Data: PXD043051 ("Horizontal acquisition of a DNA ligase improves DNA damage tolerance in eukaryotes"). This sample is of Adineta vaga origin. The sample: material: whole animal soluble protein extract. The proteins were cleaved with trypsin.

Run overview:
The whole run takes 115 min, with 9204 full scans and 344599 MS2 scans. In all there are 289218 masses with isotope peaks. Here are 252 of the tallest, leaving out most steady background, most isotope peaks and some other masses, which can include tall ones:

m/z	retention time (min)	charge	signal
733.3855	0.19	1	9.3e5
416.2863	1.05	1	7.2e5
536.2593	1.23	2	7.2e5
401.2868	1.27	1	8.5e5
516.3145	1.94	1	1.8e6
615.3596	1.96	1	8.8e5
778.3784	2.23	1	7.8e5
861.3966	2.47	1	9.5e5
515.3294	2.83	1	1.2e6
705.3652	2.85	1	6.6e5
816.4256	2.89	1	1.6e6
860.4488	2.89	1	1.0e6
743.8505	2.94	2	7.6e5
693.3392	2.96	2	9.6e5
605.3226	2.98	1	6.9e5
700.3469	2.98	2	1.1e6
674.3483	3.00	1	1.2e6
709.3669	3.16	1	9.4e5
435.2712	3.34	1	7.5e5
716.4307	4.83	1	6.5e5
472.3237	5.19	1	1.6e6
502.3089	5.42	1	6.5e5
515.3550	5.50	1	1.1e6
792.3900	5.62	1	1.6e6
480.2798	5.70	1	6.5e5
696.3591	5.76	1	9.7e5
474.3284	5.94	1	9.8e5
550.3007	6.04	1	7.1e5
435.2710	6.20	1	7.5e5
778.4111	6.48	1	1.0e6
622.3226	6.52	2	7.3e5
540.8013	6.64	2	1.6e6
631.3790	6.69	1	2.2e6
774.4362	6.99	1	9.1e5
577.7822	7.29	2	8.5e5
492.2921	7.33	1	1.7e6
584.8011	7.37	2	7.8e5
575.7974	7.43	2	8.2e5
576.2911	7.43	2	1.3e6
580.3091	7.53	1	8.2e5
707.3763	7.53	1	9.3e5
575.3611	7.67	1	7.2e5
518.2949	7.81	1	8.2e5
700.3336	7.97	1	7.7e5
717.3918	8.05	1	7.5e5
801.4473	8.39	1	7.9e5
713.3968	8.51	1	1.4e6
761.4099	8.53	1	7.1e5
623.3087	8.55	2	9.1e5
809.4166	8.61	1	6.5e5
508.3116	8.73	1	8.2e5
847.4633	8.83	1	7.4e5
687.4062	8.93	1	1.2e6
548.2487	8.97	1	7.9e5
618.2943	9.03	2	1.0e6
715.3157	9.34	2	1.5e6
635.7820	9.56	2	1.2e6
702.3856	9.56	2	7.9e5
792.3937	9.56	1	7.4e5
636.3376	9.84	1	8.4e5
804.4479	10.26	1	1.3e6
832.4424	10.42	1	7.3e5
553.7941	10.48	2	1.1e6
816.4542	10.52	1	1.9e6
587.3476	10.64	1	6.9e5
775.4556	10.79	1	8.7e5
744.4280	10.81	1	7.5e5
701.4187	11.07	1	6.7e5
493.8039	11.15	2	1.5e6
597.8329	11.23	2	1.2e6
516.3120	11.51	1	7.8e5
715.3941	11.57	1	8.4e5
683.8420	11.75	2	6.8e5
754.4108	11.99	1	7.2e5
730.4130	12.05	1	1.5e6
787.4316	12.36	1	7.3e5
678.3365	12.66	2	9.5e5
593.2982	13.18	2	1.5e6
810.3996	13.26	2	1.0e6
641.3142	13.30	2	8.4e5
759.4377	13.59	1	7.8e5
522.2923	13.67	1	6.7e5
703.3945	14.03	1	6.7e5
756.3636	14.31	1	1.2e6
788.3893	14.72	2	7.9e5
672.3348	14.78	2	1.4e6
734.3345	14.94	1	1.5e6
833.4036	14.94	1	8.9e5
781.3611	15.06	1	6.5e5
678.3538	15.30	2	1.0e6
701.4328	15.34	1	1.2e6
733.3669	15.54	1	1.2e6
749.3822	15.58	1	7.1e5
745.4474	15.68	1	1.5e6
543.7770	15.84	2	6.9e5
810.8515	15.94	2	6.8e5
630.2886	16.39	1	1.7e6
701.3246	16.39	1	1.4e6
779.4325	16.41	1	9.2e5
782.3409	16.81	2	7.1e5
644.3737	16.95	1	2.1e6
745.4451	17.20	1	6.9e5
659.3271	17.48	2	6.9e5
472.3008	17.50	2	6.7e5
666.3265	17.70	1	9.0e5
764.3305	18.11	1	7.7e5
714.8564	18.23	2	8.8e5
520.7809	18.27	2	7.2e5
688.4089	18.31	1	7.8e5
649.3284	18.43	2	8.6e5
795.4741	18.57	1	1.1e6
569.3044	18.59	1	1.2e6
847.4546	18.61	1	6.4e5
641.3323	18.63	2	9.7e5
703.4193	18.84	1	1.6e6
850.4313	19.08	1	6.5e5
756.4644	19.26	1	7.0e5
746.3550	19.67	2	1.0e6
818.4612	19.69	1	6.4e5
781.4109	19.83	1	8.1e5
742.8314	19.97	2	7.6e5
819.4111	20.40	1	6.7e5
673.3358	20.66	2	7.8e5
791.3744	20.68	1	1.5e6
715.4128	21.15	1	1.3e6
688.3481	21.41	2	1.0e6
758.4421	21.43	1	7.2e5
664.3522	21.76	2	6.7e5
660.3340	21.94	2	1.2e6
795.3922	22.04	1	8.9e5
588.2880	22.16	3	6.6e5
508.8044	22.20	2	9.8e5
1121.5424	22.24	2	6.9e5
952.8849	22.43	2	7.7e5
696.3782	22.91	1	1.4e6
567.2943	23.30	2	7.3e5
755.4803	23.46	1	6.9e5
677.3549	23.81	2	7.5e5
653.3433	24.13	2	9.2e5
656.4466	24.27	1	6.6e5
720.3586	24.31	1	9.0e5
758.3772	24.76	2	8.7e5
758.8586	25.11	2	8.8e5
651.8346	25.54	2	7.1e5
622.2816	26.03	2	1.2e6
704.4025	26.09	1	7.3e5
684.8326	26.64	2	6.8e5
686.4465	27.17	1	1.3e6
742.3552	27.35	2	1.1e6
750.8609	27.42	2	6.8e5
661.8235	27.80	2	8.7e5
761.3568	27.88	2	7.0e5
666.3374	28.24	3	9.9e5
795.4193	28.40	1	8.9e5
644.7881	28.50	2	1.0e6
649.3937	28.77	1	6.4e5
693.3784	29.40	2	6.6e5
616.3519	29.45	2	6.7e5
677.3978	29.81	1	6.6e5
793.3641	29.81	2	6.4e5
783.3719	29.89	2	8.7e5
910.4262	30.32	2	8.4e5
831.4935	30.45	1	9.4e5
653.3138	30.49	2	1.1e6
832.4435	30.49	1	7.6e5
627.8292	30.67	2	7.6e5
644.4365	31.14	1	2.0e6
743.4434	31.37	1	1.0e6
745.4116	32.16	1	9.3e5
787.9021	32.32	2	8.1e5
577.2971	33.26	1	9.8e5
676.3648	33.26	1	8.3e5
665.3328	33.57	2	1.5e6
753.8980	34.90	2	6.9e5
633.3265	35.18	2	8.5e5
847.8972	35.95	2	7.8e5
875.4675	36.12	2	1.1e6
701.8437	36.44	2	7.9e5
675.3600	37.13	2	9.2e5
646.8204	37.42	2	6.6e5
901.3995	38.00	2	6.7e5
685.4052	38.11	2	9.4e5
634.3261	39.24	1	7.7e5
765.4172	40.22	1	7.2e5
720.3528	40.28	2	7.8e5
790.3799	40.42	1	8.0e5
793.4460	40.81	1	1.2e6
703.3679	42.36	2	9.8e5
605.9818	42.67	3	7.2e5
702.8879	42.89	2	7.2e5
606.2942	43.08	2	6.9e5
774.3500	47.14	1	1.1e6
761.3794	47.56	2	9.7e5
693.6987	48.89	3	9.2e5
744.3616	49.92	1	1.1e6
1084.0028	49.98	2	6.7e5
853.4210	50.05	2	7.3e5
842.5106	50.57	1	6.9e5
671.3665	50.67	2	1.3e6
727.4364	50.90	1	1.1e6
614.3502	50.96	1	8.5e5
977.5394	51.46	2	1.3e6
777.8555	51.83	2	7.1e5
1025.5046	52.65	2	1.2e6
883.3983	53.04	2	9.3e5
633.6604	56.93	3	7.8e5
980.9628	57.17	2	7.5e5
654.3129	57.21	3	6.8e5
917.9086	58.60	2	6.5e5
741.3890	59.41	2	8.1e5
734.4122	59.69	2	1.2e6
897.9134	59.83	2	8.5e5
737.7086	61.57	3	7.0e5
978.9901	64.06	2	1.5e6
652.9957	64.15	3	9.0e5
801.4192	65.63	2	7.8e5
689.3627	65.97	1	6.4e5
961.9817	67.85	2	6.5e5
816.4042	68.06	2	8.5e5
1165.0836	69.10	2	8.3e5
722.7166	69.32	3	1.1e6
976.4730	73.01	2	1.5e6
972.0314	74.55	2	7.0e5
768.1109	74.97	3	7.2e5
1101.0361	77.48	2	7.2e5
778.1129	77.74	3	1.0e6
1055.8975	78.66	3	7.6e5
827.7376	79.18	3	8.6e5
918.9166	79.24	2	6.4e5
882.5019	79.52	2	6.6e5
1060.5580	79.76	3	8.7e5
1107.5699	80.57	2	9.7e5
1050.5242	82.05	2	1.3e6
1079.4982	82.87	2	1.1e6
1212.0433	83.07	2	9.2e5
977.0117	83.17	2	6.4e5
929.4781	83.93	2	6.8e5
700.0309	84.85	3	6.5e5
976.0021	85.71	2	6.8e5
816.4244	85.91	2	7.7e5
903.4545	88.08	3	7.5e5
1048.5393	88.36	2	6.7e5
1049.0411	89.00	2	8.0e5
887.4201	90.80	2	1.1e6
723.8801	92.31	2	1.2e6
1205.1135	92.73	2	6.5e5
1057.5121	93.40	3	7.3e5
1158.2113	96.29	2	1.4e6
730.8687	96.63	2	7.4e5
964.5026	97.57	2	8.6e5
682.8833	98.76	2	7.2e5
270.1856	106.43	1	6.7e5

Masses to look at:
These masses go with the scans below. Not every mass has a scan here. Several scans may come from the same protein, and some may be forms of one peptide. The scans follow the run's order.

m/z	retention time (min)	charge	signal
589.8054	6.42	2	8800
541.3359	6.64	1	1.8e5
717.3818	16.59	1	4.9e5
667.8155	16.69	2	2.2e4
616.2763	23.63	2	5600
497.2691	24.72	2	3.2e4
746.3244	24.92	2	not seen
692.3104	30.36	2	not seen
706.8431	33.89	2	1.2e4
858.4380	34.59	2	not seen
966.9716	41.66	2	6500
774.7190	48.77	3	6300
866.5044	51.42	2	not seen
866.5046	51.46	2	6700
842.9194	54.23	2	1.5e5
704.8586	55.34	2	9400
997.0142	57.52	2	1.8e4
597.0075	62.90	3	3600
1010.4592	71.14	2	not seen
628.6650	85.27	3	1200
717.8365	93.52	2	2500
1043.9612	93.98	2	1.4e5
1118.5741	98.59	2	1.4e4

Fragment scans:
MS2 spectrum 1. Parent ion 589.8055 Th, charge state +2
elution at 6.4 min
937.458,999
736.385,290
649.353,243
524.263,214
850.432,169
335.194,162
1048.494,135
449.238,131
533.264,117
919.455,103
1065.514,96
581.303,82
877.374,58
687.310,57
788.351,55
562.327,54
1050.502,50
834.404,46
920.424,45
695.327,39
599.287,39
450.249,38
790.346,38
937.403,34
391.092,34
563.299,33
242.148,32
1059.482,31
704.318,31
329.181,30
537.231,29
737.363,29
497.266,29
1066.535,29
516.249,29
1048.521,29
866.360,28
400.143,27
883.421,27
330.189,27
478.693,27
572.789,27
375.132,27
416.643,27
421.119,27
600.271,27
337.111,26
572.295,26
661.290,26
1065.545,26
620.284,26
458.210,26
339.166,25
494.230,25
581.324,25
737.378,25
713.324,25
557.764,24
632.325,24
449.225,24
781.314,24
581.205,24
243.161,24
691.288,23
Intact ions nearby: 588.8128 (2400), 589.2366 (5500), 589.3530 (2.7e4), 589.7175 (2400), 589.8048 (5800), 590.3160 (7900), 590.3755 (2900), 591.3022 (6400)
Peak identities: 242.148 (b2+), 329.181 (b3+), 335.194 (y3+), 449.238 (y4+), 524.263 (y10-H2O++), 533.264 (y10++), 562.327 (y5+), 599.287 (b6-H2O+), 600.271 (b6-NH3+), 632.325 (y6-NH3+), 649.353 (y6+), 736.385 (y7+), 850.432 (y8+), 919.455 (y9-H2O+), 920.424 (y9-NH3+), 937.458 (y9+), 1048.494 (y10-NH3+), 1065.514 (y10+)
Ranking:
1. IQSNSSINTSK, high, 99%
Protein: Activator of Hsp90 ATPase AHSA1-like N-terminal domain-containing protein (B3G4L0, Adineta vaga)

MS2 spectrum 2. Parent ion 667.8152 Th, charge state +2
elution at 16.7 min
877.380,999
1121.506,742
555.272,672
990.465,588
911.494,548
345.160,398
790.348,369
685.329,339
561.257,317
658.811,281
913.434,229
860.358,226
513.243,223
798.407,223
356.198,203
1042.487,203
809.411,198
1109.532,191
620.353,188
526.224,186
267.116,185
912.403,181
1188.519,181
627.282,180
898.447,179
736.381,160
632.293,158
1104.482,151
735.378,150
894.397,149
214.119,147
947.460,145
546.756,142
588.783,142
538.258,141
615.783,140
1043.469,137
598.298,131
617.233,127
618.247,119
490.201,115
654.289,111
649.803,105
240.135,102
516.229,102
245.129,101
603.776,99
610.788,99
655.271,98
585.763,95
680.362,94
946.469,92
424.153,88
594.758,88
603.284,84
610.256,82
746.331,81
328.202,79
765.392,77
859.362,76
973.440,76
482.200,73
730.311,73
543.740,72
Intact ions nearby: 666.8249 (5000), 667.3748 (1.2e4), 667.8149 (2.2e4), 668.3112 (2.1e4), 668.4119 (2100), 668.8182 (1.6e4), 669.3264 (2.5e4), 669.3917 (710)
Peak identities: 214.119 (b2+), 345.160 (b3+), 513.243 (y4+), 561.257 (y9++), 594.758 (b10++), 610.256 (y5-NH3+), 610.788 (y10++), 627.282 (y5+), 658.811 (parent-H2O++), 790.348 (y6+), 859.362 (y7-H2O+), 860.358 (y7-NH3+), 877.380 (y7+), 973.440 (y8-NH3+), 990.465 (y8+), 1104.482 (y9-NH3+), 1121.506 (y9+), 1188.519 (b10+)
Ranking:
1. NVMISYNHDNK, high, 99%
Protein: TIR domain-containing protein (EDS130_LOCUS11613, A0A814C1I0, Adineta ricciae)
Probable co-eluting peptide: MYEDISQDHAK/2 at m/z 668.80, with 424.153 (b3+), 598.298 (y5+), 685.329 (y6+), 798.407 (y7+), 913.434 (y8+), 1042.487 (y9+)

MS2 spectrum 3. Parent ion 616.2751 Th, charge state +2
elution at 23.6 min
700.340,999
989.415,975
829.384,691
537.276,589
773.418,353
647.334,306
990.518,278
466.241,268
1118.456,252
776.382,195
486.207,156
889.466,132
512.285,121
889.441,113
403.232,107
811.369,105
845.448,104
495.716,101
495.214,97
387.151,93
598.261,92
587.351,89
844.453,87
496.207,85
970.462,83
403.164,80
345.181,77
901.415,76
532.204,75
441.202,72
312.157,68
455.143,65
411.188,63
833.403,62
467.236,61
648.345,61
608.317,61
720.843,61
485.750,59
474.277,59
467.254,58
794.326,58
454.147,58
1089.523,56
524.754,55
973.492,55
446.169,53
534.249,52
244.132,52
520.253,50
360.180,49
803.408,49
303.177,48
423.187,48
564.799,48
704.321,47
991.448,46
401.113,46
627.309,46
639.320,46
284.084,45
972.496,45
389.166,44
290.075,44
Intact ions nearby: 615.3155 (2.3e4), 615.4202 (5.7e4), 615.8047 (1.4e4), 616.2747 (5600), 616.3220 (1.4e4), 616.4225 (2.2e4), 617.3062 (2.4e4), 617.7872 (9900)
Peak identities: 303.177 (y2+), 403.164 (b3+), 466.241 (y3+), 486.207 (y7-H2O++), 495.214 (y7++), 495.716 (y7++ 13C), 520.253 (y4-NH3+), 532.204 (b4+), 537.276 (y4+), 700.340 (y5+), 811.369 (y6-H2O+), 829.384 (y6+), 989.415 (y7+), 1118.456 (y8+)
Ranking:
1. LEC(+57.02)EYAYQR, high, 99%
Protein: TIR domain-containing protein (EDS130_LOCUS11613, A0A814C1I0, Adineta ricciae)

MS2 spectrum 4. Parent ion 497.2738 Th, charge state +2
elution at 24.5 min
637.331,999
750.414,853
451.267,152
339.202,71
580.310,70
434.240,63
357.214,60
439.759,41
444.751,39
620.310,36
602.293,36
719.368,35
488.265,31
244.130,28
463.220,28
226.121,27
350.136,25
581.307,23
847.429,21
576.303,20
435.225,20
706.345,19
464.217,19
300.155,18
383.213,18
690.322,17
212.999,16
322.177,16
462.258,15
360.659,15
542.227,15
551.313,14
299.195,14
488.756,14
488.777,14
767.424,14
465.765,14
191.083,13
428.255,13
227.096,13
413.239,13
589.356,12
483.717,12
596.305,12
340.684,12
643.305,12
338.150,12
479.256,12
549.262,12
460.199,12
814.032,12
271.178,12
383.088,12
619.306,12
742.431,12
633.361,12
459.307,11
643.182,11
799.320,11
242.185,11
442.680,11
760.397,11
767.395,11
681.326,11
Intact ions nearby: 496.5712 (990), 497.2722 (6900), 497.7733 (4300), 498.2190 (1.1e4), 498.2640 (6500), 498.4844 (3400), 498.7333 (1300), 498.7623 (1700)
Peak identities: 226.121 (b2-H2O+), 242.185 (KL internal), 244.130 (b2+), 271.178 (y2-NH3+), 300.155 (LGE internal), 339.202 (b3-H2O+), 350.136 (GEY internal), 357.214 (b3+), 434.240 (y3-NH3+), 439.759 (y7++), 451.267 (y3+), 463.220 (LGEY internal), 488.265 (parent-H2O++), 488.756 (parent-NH3++), 580.310 (y4+), 620.310 (y5-NH3+), 637.331 (y5+), 706.345 (b6+), 750.414 (y6+)
Ranking:
1. DKLGEYIR, high, 99%
Protein: Activator of Hsp90 ATPase AHSA1-like N-terminal domain-containing protein (B3G4L0, Adineta vaga)

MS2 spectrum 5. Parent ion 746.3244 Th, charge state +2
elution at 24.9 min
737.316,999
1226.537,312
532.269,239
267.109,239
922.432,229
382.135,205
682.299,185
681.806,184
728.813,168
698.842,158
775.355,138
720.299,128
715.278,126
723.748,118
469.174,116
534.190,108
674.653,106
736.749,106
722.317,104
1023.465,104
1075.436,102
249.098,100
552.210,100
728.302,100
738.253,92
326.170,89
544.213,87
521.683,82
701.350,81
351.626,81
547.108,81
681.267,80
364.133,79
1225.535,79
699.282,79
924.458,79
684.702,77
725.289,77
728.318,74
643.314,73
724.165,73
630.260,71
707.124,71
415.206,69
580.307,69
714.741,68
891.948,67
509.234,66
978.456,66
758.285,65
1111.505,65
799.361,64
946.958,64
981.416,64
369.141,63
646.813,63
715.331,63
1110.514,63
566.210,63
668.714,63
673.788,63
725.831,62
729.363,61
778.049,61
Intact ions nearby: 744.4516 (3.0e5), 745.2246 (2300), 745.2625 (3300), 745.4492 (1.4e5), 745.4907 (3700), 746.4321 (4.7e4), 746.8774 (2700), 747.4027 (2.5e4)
Peak identities: 249.098 (b2-H2O+), 267.109 (b2+), 382.135 (b3+), 469.174 (b4+), 532.269 (y4+), 552.210 (b5-H2O+), 643.314 (y5-H2O+), 681.806 (y11++), 699.282 (b6-H2O+), 737.316 (parent-H2O++), 775.355 (y6+), 922.432 (y7+), 1023.465 (y8+), 1110.514 (y9+), 1225.535 (y10+)
Ranking:
1. EHDSTFNEDEIR, high, 99%
Protein: DNA replication licensing factor MCM3 (EDS130_LOCUS21461, A0A814R513, Adineta ricciae)

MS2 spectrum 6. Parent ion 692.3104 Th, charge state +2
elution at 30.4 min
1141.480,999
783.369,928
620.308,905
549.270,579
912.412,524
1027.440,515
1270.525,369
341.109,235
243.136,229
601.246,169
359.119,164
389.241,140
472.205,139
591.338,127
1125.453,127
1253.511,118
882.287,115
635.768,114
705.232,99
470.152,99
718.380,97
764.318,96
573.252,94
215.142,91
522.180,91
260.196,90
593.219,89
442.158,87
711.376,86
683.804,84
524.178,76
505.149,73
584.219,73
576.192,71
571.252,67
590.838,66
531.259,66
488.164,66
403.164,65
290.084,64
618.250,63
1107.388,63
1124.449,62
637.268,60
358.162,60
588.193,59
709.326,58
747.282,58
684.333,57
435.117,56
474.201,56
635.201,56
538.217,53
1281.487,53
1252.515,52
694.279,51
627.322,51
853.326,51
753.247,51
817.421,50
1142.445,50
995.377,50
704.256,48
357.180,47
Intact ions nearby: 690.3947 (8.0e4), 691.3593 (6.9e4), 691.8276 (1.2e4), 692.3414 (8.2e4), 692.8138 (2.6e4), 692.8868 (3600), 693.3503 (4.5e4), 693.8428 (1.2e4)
Peak identities: 215.142 (a2+), 243.136 (b2+), 260.196 (y2+), 341.109 (END-H2O internal), 357.180 (b3+), 359.119 (END internal), 389.241 (y3+), 403.164 (C(+57.02)EI internal), 472.205 (b4+), 474.201 (AC(+57.02)EI internal), 488.164 (ENDE internal), 522.180 (NDEY internal), 524.178 (EYAC(+57.02) internal), 531.259 (y4-H2O+), 549.270 (y4+), 571.252 (y9++), 573.252 (a5+), 584.219 (b5-NH3+), 601.246 (b5+), 620.308 (y5+), 635.768 (y10++), 683.804 (parent-NH3++), 747.282 (b6-NH3+), 764.318 (b6+), 783.369 (y6+), 912.412 (y7+), 995.377 (b8+), 1027.440 (y8+), 1107.388 (b9-NH3+), 1124.449 (y9-NH3+), 1141.480 (y9+), 1252.515 (y10-H2O+), 1253.511 (y10-NH3+), 1270.525 (y10+)
Ranking:
1. IENDEYAC(+57.02)EIK, high, 99%
Protein: Activator of Hsp90 ATPase AHSA1-like N-terminal domain-containing protein (B3G4L0, Adineta vaga)

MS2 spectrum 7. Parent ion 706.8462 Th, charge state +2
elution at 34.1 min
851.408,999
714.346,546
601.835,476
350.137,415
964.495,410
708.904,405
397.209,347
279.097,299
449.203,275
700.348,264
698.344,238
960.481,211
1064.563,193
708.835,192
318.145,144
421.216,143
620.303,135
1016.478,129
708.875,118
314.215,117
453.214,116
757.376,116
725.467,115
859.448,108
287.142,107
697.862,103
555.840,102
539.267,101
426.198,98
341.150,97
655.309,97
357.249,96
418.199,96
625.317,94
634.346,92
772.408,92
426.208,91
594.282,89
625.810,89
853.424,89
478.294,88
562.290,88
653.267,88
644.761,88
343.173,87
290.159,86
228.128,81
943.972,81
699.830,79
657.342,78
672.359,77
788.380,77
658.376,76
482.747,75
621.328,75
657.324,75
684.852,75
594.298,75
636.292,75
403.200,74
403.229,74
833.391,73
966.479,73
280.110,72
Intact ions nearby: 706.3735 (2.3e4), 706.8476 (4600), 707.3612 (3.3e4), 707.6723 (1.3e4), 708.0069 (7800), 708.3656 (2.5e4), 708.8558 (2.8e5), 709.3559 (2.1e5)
Peak identities: 279.097 (b2+), 318.145 (GPY internal), 350.137 (b3+), 397.209 (y3+), 426.208 (y7++), 449.203 (b4+), 482.747 (y8++), 562.290 (b5+), 625.317 (y11++), 657.324 (y5+), 698.344 (parent-NH3++), 714.346 (y6+), 833.391 (y7-H2O+), 851.408 (y7+), 853.424 (b8+), 964.495 (y8+), 1016.478 (b9+)
Ranking:
1. YDAVLHGPYYSK, high, 99%
Protein: DNA replication licensing factor MCM3 (EDS130_LOCUS21461, A0A814R513, Adineta ricciae)

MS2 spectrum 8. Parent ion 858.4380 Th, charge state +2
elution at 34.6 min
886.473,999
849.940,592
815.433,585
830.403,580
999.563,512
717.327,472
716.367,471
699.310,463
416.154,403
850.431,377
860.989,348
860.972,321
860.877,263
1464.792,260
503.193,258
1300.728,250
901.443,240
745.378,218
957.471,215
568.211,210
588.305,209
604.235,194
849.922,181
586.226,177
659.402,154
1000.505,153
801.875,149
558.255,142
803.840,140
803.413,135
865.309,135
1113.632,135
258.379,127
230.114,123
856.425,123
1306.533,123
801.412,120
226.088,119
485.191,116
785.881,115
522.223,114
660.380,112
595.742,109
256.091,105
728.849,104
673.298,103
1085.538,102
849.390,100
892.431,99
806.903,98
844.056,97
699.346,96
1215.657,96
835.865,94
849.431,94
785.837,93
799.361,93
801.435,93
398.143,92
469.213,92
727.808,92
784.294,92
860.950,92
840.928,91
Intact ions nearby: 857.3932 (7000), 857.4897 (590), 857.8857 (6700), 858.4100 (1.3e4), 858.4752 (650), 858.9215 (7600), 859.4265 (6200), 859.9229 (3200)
Peak identities: none made
Ranking: unassigned

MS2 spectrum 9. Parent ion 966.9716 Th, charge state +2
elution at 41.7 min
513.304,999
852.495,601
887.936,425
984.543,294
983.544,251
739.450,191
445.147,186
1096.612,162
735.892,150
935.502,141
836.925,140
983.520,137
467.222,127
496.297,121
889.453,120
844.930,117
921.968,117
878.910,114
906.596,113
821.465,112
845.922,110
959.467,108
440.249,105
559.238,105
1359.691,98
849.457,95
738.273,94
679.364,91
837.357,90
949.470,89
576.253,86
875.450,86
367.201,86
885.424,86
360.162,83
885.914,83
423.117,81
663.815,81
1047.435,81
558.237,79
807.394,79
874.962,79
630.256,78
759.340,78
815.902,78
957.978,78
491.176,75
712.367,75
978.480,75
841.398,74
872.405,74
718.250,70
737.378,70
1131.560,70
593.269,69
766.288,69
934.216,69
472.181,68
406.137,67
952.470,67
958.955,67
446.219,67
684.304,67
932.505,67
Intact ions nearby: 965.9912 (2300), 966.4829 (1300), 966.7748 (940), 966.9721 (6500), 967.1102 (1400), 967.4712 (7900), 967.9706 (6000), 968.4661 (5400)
Peak identities: none made
Ranking: no reliable match

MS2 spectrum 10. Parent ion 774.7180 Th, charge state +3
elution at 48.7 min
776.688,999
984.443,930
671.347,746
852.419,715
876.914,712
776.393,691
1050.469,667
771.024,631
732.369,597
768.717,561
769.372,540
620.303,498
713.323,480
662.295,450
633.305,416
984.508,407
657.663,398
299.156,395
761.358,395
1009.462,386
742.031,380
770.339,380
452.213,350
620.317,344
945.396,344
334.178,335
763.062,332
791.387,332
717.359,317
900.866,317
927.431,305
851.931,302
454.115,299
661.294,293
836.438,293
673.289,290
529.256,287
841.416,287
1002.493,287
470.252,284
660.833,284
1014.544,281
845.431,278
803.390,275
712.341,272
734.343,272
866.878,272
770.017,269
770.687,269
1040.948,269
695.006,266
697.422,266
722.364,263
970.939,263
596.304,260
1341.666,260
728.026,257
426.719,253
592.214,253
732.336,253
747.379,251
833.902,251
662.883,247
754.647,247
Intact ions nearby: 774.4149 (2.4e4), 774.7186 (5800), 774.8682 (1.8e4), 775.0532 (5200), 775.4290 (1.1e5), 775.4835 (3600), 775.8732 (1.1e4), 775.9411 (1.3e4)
Peak identities: 452.213 (b4+), 596.304 (b11++), 620.303 (b6+), 633.305 (y5+), 660.833 (b12++), 671.347 (y11++), 695.006 (y18+++), 717.359 (b7+), 768.717 (parent-H2O+++), 803.390 (y13++), 836.438 (b15-H2O++), 845.431 (b15++), 851.931 (y14++), 984.508 (y17++), 1002.493 (y8+), 1341.666 (y11+)
Ranking:
1. (-17.03)-QKDPPAPYTPLEQQIYDHAK, fairly high, 90%
Protein: Small ribosomal subunit protein mS26 (IZO911_LOCUS20119, A0A814K6T6, Adineta steineri)

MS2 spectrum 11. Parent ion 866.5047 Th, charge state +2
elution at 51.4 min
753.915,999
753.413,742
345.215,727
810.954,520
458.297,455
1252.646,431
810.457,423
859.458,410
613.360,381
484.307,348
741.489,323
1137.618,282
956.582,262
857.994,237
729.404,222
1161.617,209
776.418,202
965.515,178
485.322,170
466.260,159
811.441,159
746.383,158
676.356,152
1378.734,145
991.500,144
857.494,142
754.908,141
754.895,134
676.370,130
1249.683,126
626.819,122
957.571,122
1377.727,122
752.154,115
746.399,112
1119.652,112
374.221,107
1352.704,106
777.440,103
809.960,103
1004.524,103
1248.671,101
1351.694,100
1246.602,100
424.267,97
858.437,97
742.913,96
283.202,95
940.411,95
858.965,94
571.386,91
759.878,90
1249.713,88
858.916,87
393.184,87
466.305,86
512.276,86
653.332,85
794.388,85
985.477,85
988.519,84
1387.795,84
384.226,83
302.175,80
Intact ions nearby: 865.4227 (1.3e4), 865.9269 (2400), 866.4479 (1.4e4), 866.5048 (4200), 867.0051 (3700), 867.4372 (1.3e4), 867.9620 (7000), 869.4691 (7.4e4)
Peak identities: 345.215 (y3+), 458.297 (y4+), 466.305 (b4-H2O+), 484.307 (b4+), 571.386 (y5+), 613.360 (b5+), 741.489 (y7+), 742.913 (b13++), 753.413 (y13++), 753.915 (y13++ 13C), 776.418 (b6+), 809.960 (y14++), 857.494 (parent-H2O++), 857.994 (parent-NH3++), 956.582 (y9+), 991.500 (b8+), 1119.652 (y10+), 1161.617 (b10+), 1248.671 (y11+), 1249.683 (y11+ 13C), 1377.727 (y12+), 1378.734 (y12+ 13C), 1387.795 (b12+)
Ranking:
1. LLKEEYSQGLILPTK, high, 99%
Protein: Activator of Hsp90 ATPase AHSA1-like N-terminal domain-containing protein (B3G4L0, Adineta vaga)

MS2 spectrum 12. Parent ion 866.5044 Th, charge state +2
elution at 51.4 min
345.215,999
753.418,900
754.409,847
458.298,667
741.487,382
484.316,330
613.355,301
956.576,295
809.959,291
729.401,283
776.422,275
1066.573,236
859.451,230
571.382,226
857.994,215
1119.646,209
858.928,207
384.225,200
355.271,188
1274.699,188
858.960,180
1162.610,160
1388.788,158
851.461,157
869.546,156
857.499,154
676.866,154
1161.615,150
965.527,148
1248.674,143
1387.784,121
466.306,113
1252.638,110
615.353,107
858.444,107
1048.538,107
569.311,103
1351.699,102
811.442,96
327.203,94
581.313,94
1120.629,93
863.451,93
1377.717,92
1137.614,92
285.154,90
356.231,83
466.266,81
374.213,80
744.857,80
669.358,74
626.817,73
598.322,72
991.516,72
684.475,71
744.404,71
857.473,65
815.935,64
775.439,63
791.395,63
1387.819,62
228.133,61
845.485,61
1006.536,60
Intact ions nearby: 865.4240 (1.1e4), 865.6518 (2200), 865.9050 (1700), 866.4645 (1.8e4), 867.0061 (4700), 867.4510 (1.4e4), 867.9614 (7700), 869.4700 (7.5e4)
The same precursor as scan 11 and at about the same time. The peaks in common include scan 11's y5+, y7+, y9+, y10+, y11+, y12+, y13++ and y14++.
Peak identities: 327.203 (y3-H2O+), 345.215 (y3+), 355.271 (b3+), 458.298 (y4+), 466.306 (b4-H2O+), 484.316 (b4+), 571.382 (y5+), 581.313 (b10++), 613.355 (b5+), 684.475 (y6+), 741.487 (y7+), 744.404 (y13-H2O++), 753.418 (y13++), 776.422 (b6+), 809.959 (y14++), 857.499 (parent-H2O++), 857.994 (parent-NH3++), 863.451 (b7+), 869.546 (y8+), 956.576 (y9+), 991.516 (b8+), 1048.538 (b9+), 1119.646 (y10+), 1161.615 (b10+), 1162.610 (b10+ 13C), 1248.674 (y11+), 1274.699 (b11+), 1377.717 (y12+), 1387.784 (b12+), 1388.788 (b12+ 13C)
Ranking:
1. LLKEEYSQGLILPTK, high, 99%
Protein: Activator of Hsp90 ATPase AHSA1-like N-terminal domain-containing protein (B3G4L0, Adineta vaga)

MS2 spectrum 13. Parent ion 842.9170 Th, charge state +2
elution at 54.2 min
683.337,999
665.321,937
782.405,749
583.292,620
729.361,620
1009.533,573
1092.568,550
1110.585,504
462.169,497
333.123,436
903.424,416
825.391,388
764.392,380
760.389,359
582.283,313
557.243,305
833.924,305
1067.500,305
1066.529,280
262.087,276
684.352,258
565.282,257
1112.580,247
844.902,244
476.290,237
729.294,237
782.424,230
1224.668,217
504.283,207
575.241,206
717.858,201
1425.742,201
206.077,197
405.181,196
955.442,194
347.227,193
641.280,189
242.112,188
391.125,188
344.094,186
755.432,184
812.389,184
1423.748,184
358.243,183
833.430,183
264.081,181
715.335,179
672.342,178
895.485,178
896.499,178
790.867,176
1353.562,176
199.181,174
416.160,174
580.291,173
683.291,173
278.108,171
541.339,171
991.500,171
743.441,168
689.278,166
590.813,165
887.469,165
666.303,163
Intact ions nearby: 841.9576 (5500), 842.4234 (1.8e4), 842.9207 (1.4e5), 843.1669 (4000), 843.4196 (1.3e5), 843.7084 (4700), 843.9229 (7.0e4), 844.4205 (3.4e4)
Peak identities: none made
Ranking: unassigned

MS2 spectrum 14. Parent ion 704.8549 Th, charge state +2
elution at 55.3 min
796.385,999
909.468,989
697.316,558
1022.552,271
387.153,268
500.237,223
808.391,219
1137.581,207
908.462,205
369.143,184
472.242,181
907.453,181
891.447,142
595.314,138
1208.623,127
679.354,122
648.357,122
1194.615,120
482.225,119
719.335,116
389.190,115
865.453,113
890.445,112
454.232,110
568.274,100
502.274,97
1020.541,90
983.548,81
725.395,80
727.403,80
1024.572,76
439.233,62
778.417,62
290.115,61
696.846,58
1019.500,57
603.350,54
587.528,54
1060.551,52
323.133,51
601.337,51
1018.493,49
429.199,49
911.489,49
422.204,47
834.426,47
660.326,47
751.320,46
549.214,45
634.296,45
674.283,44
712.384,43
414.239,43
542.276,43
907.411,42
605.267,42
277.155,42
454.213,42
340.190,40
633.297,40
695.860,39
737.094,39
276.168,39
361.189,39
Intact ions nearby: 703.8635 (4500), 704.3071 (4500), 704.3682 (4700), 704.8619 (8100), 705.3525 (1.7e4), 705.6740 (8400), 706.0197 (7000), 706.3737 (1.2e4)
Peak identities: 276.168 (y2+), 369.143 (b4-H2O+), 387.153 (b4+), 422.204 (y3-NH3+), 439.233 (y3+), 472.242 (a5+), 482.225 (b5-H2O+), 500.237 (b5+), 568.274 (y4+), 595.314 (b6-H2O+), 697.316 (y5+), 712.384 (b7+), 796.385 (y6+), 909.468 (y7+), 1022.552 (y8+), 1137.581 (y9+), 1208.623 (y10+)
Ranking:
1. EAADIIVEEYTR, high, 99%
Protein: DNA replication licensing factor MCM3 (EDS130_LOCUS21461, A0A814R513, Adineta ricciae)

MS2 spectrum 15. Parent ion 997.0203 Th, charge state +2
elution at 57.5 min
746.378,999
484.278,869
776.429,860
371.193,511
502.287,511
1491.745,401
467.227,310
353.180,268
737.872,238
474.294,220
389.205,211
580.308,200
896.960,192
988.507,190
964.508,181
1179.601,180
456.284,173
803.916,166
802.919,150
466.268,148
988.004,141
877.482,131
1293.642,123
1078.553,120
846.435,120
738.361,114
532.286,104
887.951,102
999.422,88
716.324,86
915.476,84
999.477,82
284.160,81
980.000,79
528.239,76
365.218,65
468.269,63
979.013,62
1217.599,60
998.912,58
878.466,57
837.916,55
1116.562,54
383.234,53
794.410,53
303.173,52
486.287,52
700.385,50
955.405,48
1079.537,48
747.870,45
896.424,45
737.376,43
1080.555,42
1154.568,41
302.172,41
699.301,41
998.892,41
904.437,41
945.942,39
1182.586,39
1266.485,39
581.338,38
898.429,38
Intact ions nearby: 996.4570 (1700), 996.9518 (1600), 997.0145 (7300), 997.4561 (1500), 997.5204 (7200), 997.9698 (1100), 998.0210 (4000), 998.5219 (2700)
Peak identities: 284.160 (b3-H2O+), 302.172 (b3+), 371.193 (b4-H2O+), 389.205 (b4+), 467.227 (y3+), 474.294 (a5+), 484.278 (b5-H2O+), 502.287 (b5+), 528.239 (PTNTN internal), 580.308 (y4+), 581.338 (b6-H2O+), 700.385 (b7+), 737.376 (y13-H2O++), 737.872 (y13-NH3++), 746.378 (y13++), 776.429 (y6+), 794.410 (y14-NH3++), 802.919 (y14++), 837.916 (y15-NH3++), 846.435 (y15++), 877.482 (y7+), 887.951 (y16-H2O++), 896.960 (y16++), 915.476 (b9+), 964.508 (y8+), 988.004 (parent-H2O++), 988.507 (parent-NH3++), 1078.553 (y9+), 1116.562 (b11+), 1179.601 (y10+), 1217.599 (b12+), 1293.642 (y11+), 1491.745 (y13+)
Ranking:
1. SITSLPTNTNSTPVIEYR, high, 99%
Protein: Activator of Hsp90 ATPase AHSA1-like N-terminal domain-containing protein (B3G4L0, Adineta vaga)

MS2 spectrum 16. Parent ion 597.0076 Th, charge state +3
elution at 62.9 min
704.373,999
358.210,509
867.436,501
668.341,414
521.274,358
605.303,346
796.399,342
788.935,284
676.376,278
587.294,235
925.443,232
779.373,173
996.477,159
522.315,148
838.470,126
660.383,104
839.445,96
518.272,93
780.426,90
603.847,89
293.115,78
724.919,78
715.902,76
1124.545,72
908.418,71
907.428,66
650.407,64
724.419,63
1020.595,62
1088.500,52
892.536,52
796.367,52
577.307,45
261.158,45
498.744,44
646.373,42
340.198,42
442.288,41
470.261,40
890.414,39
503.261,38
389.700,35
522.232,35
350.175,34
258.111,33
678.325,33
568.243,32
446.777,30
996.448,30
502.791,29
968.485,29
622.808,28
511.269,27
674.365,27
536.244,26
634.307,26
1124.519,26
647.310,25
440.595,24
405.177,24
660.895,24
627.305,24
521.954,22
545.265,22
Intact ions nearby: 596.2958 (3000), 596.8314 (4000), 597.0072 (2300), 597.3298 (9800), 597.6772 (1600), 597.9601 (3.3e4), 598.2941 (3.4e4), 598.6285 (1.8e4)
Peak identities: 446.777 (y7++), 470.261 (b4+), 522.315 (y4+), 603.847 (y9++), 650.407 (y5+), 660.383 (y10++), 674.365 (b11-NH3++), 715.902 (y11-NH3++), 724.419 (y11++), 724.919 (y11++ 13C), 780.426 (y12-NH3++), 788.935 (y12++), 838.470 (y13++), 892.536 (y7+), 1020.595 (y8+)
Ranking:
1. IVEQLWQELKPLHR, high, 99%
Protein: Angiotensin-converting enzyme (OKA104_LOCUS17336, A0A819AI49, Adineta steineri)
Probable co-eluting peptide: DRFVSVYEQFYPGGK/3 at m/z 597.96, with 261.158 (y3+), 358.210 (y4+), 518.272 (b4+), 521.274 (y5+), 605.303 (b5+), 668.341 (y6+), 704.373 (b6+), 796.399 (y7+), 867.436 (b7+), 925.443 (y8+), 996.477 (b8+), 1088.500 (y9+), 1124.545 (b9+)

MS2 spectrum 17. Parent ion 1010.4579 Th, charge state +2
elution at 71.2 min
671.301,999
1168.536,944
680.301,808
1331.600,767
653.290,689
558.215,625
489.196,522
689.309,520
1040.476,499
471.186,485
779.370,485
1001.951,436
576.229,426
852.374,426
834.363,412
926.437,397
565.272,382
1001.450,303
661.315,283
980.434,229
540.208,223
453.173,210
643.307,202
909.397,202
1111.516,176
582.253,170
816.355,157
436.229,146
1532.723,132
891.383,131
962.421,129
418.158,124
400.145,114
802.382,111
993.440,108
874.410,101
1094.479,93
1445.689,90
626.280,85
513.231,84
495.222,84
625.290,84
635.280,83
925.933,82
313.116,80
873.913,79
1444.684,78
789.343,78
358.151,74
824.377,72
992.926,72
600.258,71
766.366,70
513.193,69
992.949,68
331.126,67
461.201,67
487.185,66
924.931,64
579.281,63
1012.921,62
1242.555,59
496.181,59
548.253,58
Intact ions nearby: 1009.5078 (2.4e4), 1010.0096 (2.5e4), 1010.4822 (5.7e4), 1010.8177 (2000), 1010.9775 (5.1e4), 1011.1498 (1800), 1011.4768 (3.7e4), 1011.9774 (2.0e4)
Peak identities: 496.181 (b4+), 680.301 (b6+), 779.370 (y7+), 962.421 (b8-H2O+), 980.434 (b8+), 1001.450 (parent-H2O++), 1001.951 (parent-NH3++), 1040.476 (y9+)
Ranking:
1. FC(+57.02)STAIWNFNGM(+15.99)TIADR, very low, 35%
2. something else, medium, 65%
Protein: NHL repeat containing protein-like protein (OXD698_LOCUS25889, A0A819JXS9, Adineta steineri), if the peptide is right

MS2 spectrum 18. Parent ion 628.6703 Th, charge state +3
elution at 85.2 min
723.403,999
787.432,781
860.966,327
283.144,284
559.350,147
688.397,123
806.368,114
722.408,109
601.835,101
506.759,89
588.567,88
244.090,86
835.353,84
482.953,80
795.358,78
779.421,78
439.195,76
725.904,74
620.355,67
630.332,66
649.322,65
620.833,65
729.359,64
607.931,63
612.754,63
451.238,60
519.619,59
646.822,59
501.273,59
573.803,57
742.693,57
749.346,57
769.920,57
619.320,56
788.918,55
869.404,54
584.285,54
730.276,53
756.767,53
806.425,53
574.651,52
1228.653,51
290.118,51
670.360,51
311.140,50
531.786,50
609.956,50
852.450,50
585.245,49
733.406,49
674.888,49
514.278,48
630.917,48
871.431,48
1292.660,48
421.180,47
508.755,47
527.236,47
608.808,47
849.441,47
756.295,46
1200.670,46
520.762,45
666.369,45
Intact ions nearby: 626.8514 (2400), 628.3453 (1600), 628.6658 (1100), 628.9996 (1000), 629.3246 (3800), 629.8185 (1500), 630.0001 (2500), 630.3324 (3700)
Peak identities: 283.144 (a2+), 311.140 (b2+), 421.180 (b3-H2O+), 439.195 (b3+), 559.350 (y5+), 649.322 (b5+), 666.369 (y11-NH3++), 674.888 (y11++), 688.397 (y6+), 723.403 (y12++), 787.432 (y13++), 852.450 (y14-NH3++), 860.966 (y14++)
Ranking:
1. YFQPLRDYLEELVAK, high, 99%
Protein: Angiotensin-converting enzyme (OKA104_LOCUS17336, A0A819AI49, Adineta steineri)

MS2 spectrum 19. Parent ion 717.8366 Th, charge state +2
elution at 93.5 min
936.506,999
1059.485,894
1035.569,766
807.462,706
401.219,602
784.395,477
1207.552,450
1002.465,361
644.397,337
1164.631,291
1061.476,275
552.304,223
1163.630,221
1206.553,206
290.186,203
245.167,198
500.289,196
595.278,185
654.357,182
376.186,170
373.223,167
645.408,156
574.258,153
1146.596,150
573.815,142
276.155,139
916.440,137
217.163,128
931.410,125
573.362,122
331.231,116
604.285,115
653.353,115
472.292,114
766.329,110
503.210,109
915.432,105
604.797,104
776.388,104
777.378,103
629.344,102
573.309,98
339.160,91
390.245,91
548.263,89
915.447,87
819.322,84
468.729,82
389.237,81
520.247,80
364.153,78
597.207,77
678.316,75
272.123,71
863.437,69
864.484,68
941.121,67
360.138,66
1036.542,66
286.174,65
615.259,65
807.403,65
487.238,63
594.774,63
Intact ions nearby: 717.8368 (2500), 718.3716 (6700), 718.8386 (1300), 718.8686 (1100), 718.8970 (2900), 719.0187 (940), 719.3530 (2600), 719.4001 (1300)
Peak identities: 276.155 (y2+), 376.186 (b3+), 389.237 (y3+), 520.247 (b5+), 552.304 (y4+), 594.774 (y10-H2O++), 595.278 (y10-NH3++), 653.353 (y5+), 784.395 (y6+), 915.432 (y7+), 1002.465 (y8+), 1059.485 (y9+), 1206.553 (y10+)
Ranking:
1. DIFGSMMTYLEK, high, 99%
Protein: Angiotensin-converting enzyme (OKA104_LOCUS17336, A0A819AI49, Adineta steineri)

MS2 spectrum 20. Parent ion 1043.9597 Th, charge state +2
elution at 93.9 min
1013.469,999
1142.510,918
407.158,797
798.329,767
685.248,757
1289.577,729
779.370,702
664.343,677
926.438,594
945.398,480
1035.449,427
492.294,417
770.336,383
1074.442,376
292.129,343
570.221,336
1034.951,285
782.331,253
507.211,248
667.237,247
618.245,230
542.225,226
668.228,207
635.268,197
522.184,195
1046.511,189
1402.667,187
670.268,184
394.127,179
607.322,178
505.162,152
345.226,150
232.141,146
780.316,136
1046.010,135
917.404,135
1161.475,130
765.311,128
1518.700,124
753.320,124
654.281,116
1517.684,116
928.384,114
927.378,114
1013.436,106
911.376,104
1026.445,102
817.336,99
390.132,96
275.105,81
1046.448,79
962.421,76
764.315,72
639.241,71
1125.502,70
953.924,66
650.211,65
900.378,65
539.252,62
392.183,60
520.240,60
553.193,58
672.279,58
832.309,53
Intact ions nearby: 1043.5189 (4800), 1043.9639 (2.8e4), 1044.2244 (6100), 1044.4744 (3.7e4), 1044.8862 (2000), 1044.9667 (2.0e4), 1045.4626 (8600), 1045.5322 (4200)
Peak identities: none made
Ranking: not identified

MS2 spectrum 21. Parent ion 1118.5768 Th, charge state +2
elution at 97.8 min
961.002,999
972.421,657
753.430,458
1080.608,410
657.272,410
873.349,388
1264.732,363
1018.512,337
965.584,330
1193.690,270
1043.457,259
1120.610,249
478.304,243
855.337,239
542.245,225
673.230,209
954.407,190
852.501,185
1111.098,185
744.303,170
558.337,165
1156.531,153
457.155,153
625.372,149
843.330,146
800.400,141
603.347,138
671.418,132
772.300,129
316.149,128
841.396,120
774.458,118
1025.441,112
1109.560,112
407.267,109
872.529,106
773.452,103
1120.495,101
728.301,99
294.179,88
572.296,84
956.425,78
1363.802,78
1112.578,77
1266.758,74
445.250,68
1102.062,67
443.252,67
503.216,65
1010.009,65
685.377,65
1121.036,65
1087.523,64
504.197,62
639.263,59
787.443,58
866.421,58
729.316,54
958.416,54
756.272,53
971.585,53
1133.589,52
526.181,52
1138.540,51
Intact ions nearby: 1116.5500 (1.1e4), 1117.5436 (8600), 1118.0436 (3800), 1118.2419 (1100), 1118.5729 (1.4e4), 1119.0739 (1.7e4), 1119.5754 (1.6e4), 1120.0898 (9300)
Peak identities: 294.179 (y2+), 316.149 (b3+), 407.267 (y3+), 457.155 (DPED internal), 478.304 (y4+), 542.245 (b5+), 625.372 (y5+), 639.263 (b6-H2O+), 657.272 (b6+), 744.303 (b7+), 753.430 (y6+), 852.501 (y7+), 855.337 (b8-H2O+), 873.349 (b8+), 954.407 (b9-H2O+), 961.002 (y17++), 965.584 (y8+), 972.421 (b9+), 1010.009 (y18-NH3++), 1018.512 (y18++), 1025.441 (b10-H2O+), 1043.457 (b10+), 1080.608 (y9+), 1109.560 (parent-H2O++), 1138.540 (b11-H2O+), 1156.531 (b11+), 1193.690 (y10+), 1264.732 (y11+), 1363.802 (y12+)
Ranking:
1. TVDPEDSEVAIDLVQFAIFK, high, 99%
Protein: DNA replication licensing factor MCM3 (EDS130_LOCUS21461, A0A814R513, Adineta ricciae)
Probable co-eluting peptide: SGETEDSFIADLVVGLGTGQIK/2 at m/z 1118.58, with 504.197 (b5+), 603.347 (y6+), 773.452 (y8+), 971.585 (y10+)

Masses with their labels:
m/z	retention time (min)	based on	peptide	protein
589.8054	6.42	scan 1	IQSNSSINTSK	Activator of Hsp90 ATPase AHSA1-like N-terminal domain-containing protein (B3G4L0)
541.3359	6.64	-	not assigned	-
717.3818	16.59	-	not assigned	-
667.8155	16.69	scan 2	NVMISYNHDNK	TIR domain-containing protein (A0A814C1I0)
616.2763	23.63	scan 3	LEC(+57.02)EYAYQR	TIR domain-containing protein (A0A814C1I0)
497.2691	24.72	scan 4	DKLGEYIR	Activator of Hsp90 ATPase AHSA1-like N-terminal domain-containing protein (B3G4L0)
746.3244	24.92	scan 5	EHDSTFNEDEIR	DNA replication licensing factor MCM3 (A0A814R513)
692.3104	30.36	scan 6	IENDEYAC(+57.02)EIK	Activator of Hsp90 ATPase AHSA1-like N-terminal domain-containing protein (B3G4L0)
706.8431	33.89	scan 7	YDAVLHGPYYSK	DNA replication licensing factor MCM3 (A0A814R513)
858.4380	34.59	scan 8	not assigned	-
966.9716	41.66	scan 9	not assigned	-
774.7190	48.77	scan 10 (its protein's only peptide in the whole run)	(-17.03)-QKDPPAPYTPLEQQIYDHAK	Small ribosomal subunit protein mS26 (A0A814K6T6) (rests on one peptide)
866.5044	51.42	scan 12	LLKEEYSQGLILPTK	Activator of Hsp90 ATPase AHSA1-like N-terminal domain-containing protein (B3G4L0)
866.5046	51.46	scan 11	LLKEEYSQGLILPTK	Activator of Hsp90 ATPase AHSA1-like N-terminal domain-containing protein (B3G4L0)
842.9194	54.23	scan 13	not assigned	-
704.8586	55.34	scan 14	EAADIIVEEYTR	DNA replication licensing factor MCM3 (A0A814R513)
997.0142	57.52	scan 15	SITSLPTNTNSTPVIEYR	Activator of Hsp90 ATPase AHSA1-like N-terminal domain-containing protein (B3G4L0)
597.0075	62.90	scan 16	IVEQLWQELKPLHR	Angiotensin-converting enzyme (A0A819AI49)
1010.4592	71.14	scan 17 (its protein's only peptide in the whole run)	FC(+57.02)STAIWNFNGM(+15.99)TIADR (only a guess)	NHL repeat containing protein-like protein (A0A819JXS9), if the peptide is right (rests on one peptide)
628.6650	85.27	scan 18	YFQPLRDYLEELVAK	Angiotensin-converting enzyme (A0A819AI49)
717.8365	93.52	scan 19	DIFGSMMTYLEK	Angiotensin-converting enzyme (A0A819AI49)
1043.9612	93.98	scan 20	not assigned	-
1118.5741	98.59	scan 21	TVDPEDSEVAIDLVQFAIFK	DNA replication licensing factor MCM3 (A0A814R513)

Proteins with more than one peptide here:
- Scans 1, 4, 6, 11, 12 and 15: 5 peptides of Activator of Hsp90 ATPase AHSA1-like N-terminal domain-containing protein (B3G4L0, Adineta vaga). These scans cover residues 68-78, 167-189 and 197-225 of its 345 residues.
- Scans 2 and 3: 2 peptides of TIR domain-containing protein (EDS130_LOCUS11613, A0A814C1I0, Adineta ricciae). These scans cover residues 351-361 and 419-427 of its 656 residues.
- Scans 5, 7, 14 and 21: 4 peptides of DNA replication licensing factor MCM3 (EDS130_LOCUS21461, A0A814R513, Adineta ricciae). These scans cover residues 547-558, 585-596, 637-656 and 782-793 of its 815 residues.
- Scans 16, 18 and 19: 3 peptides of Angiotensin-converting enzyme (OKA104_LOCUS17336, A0A819AI49, Adineta steineri). These scans cover residues 834-847, 878-889 and 1195-1209 of its 1640 residues.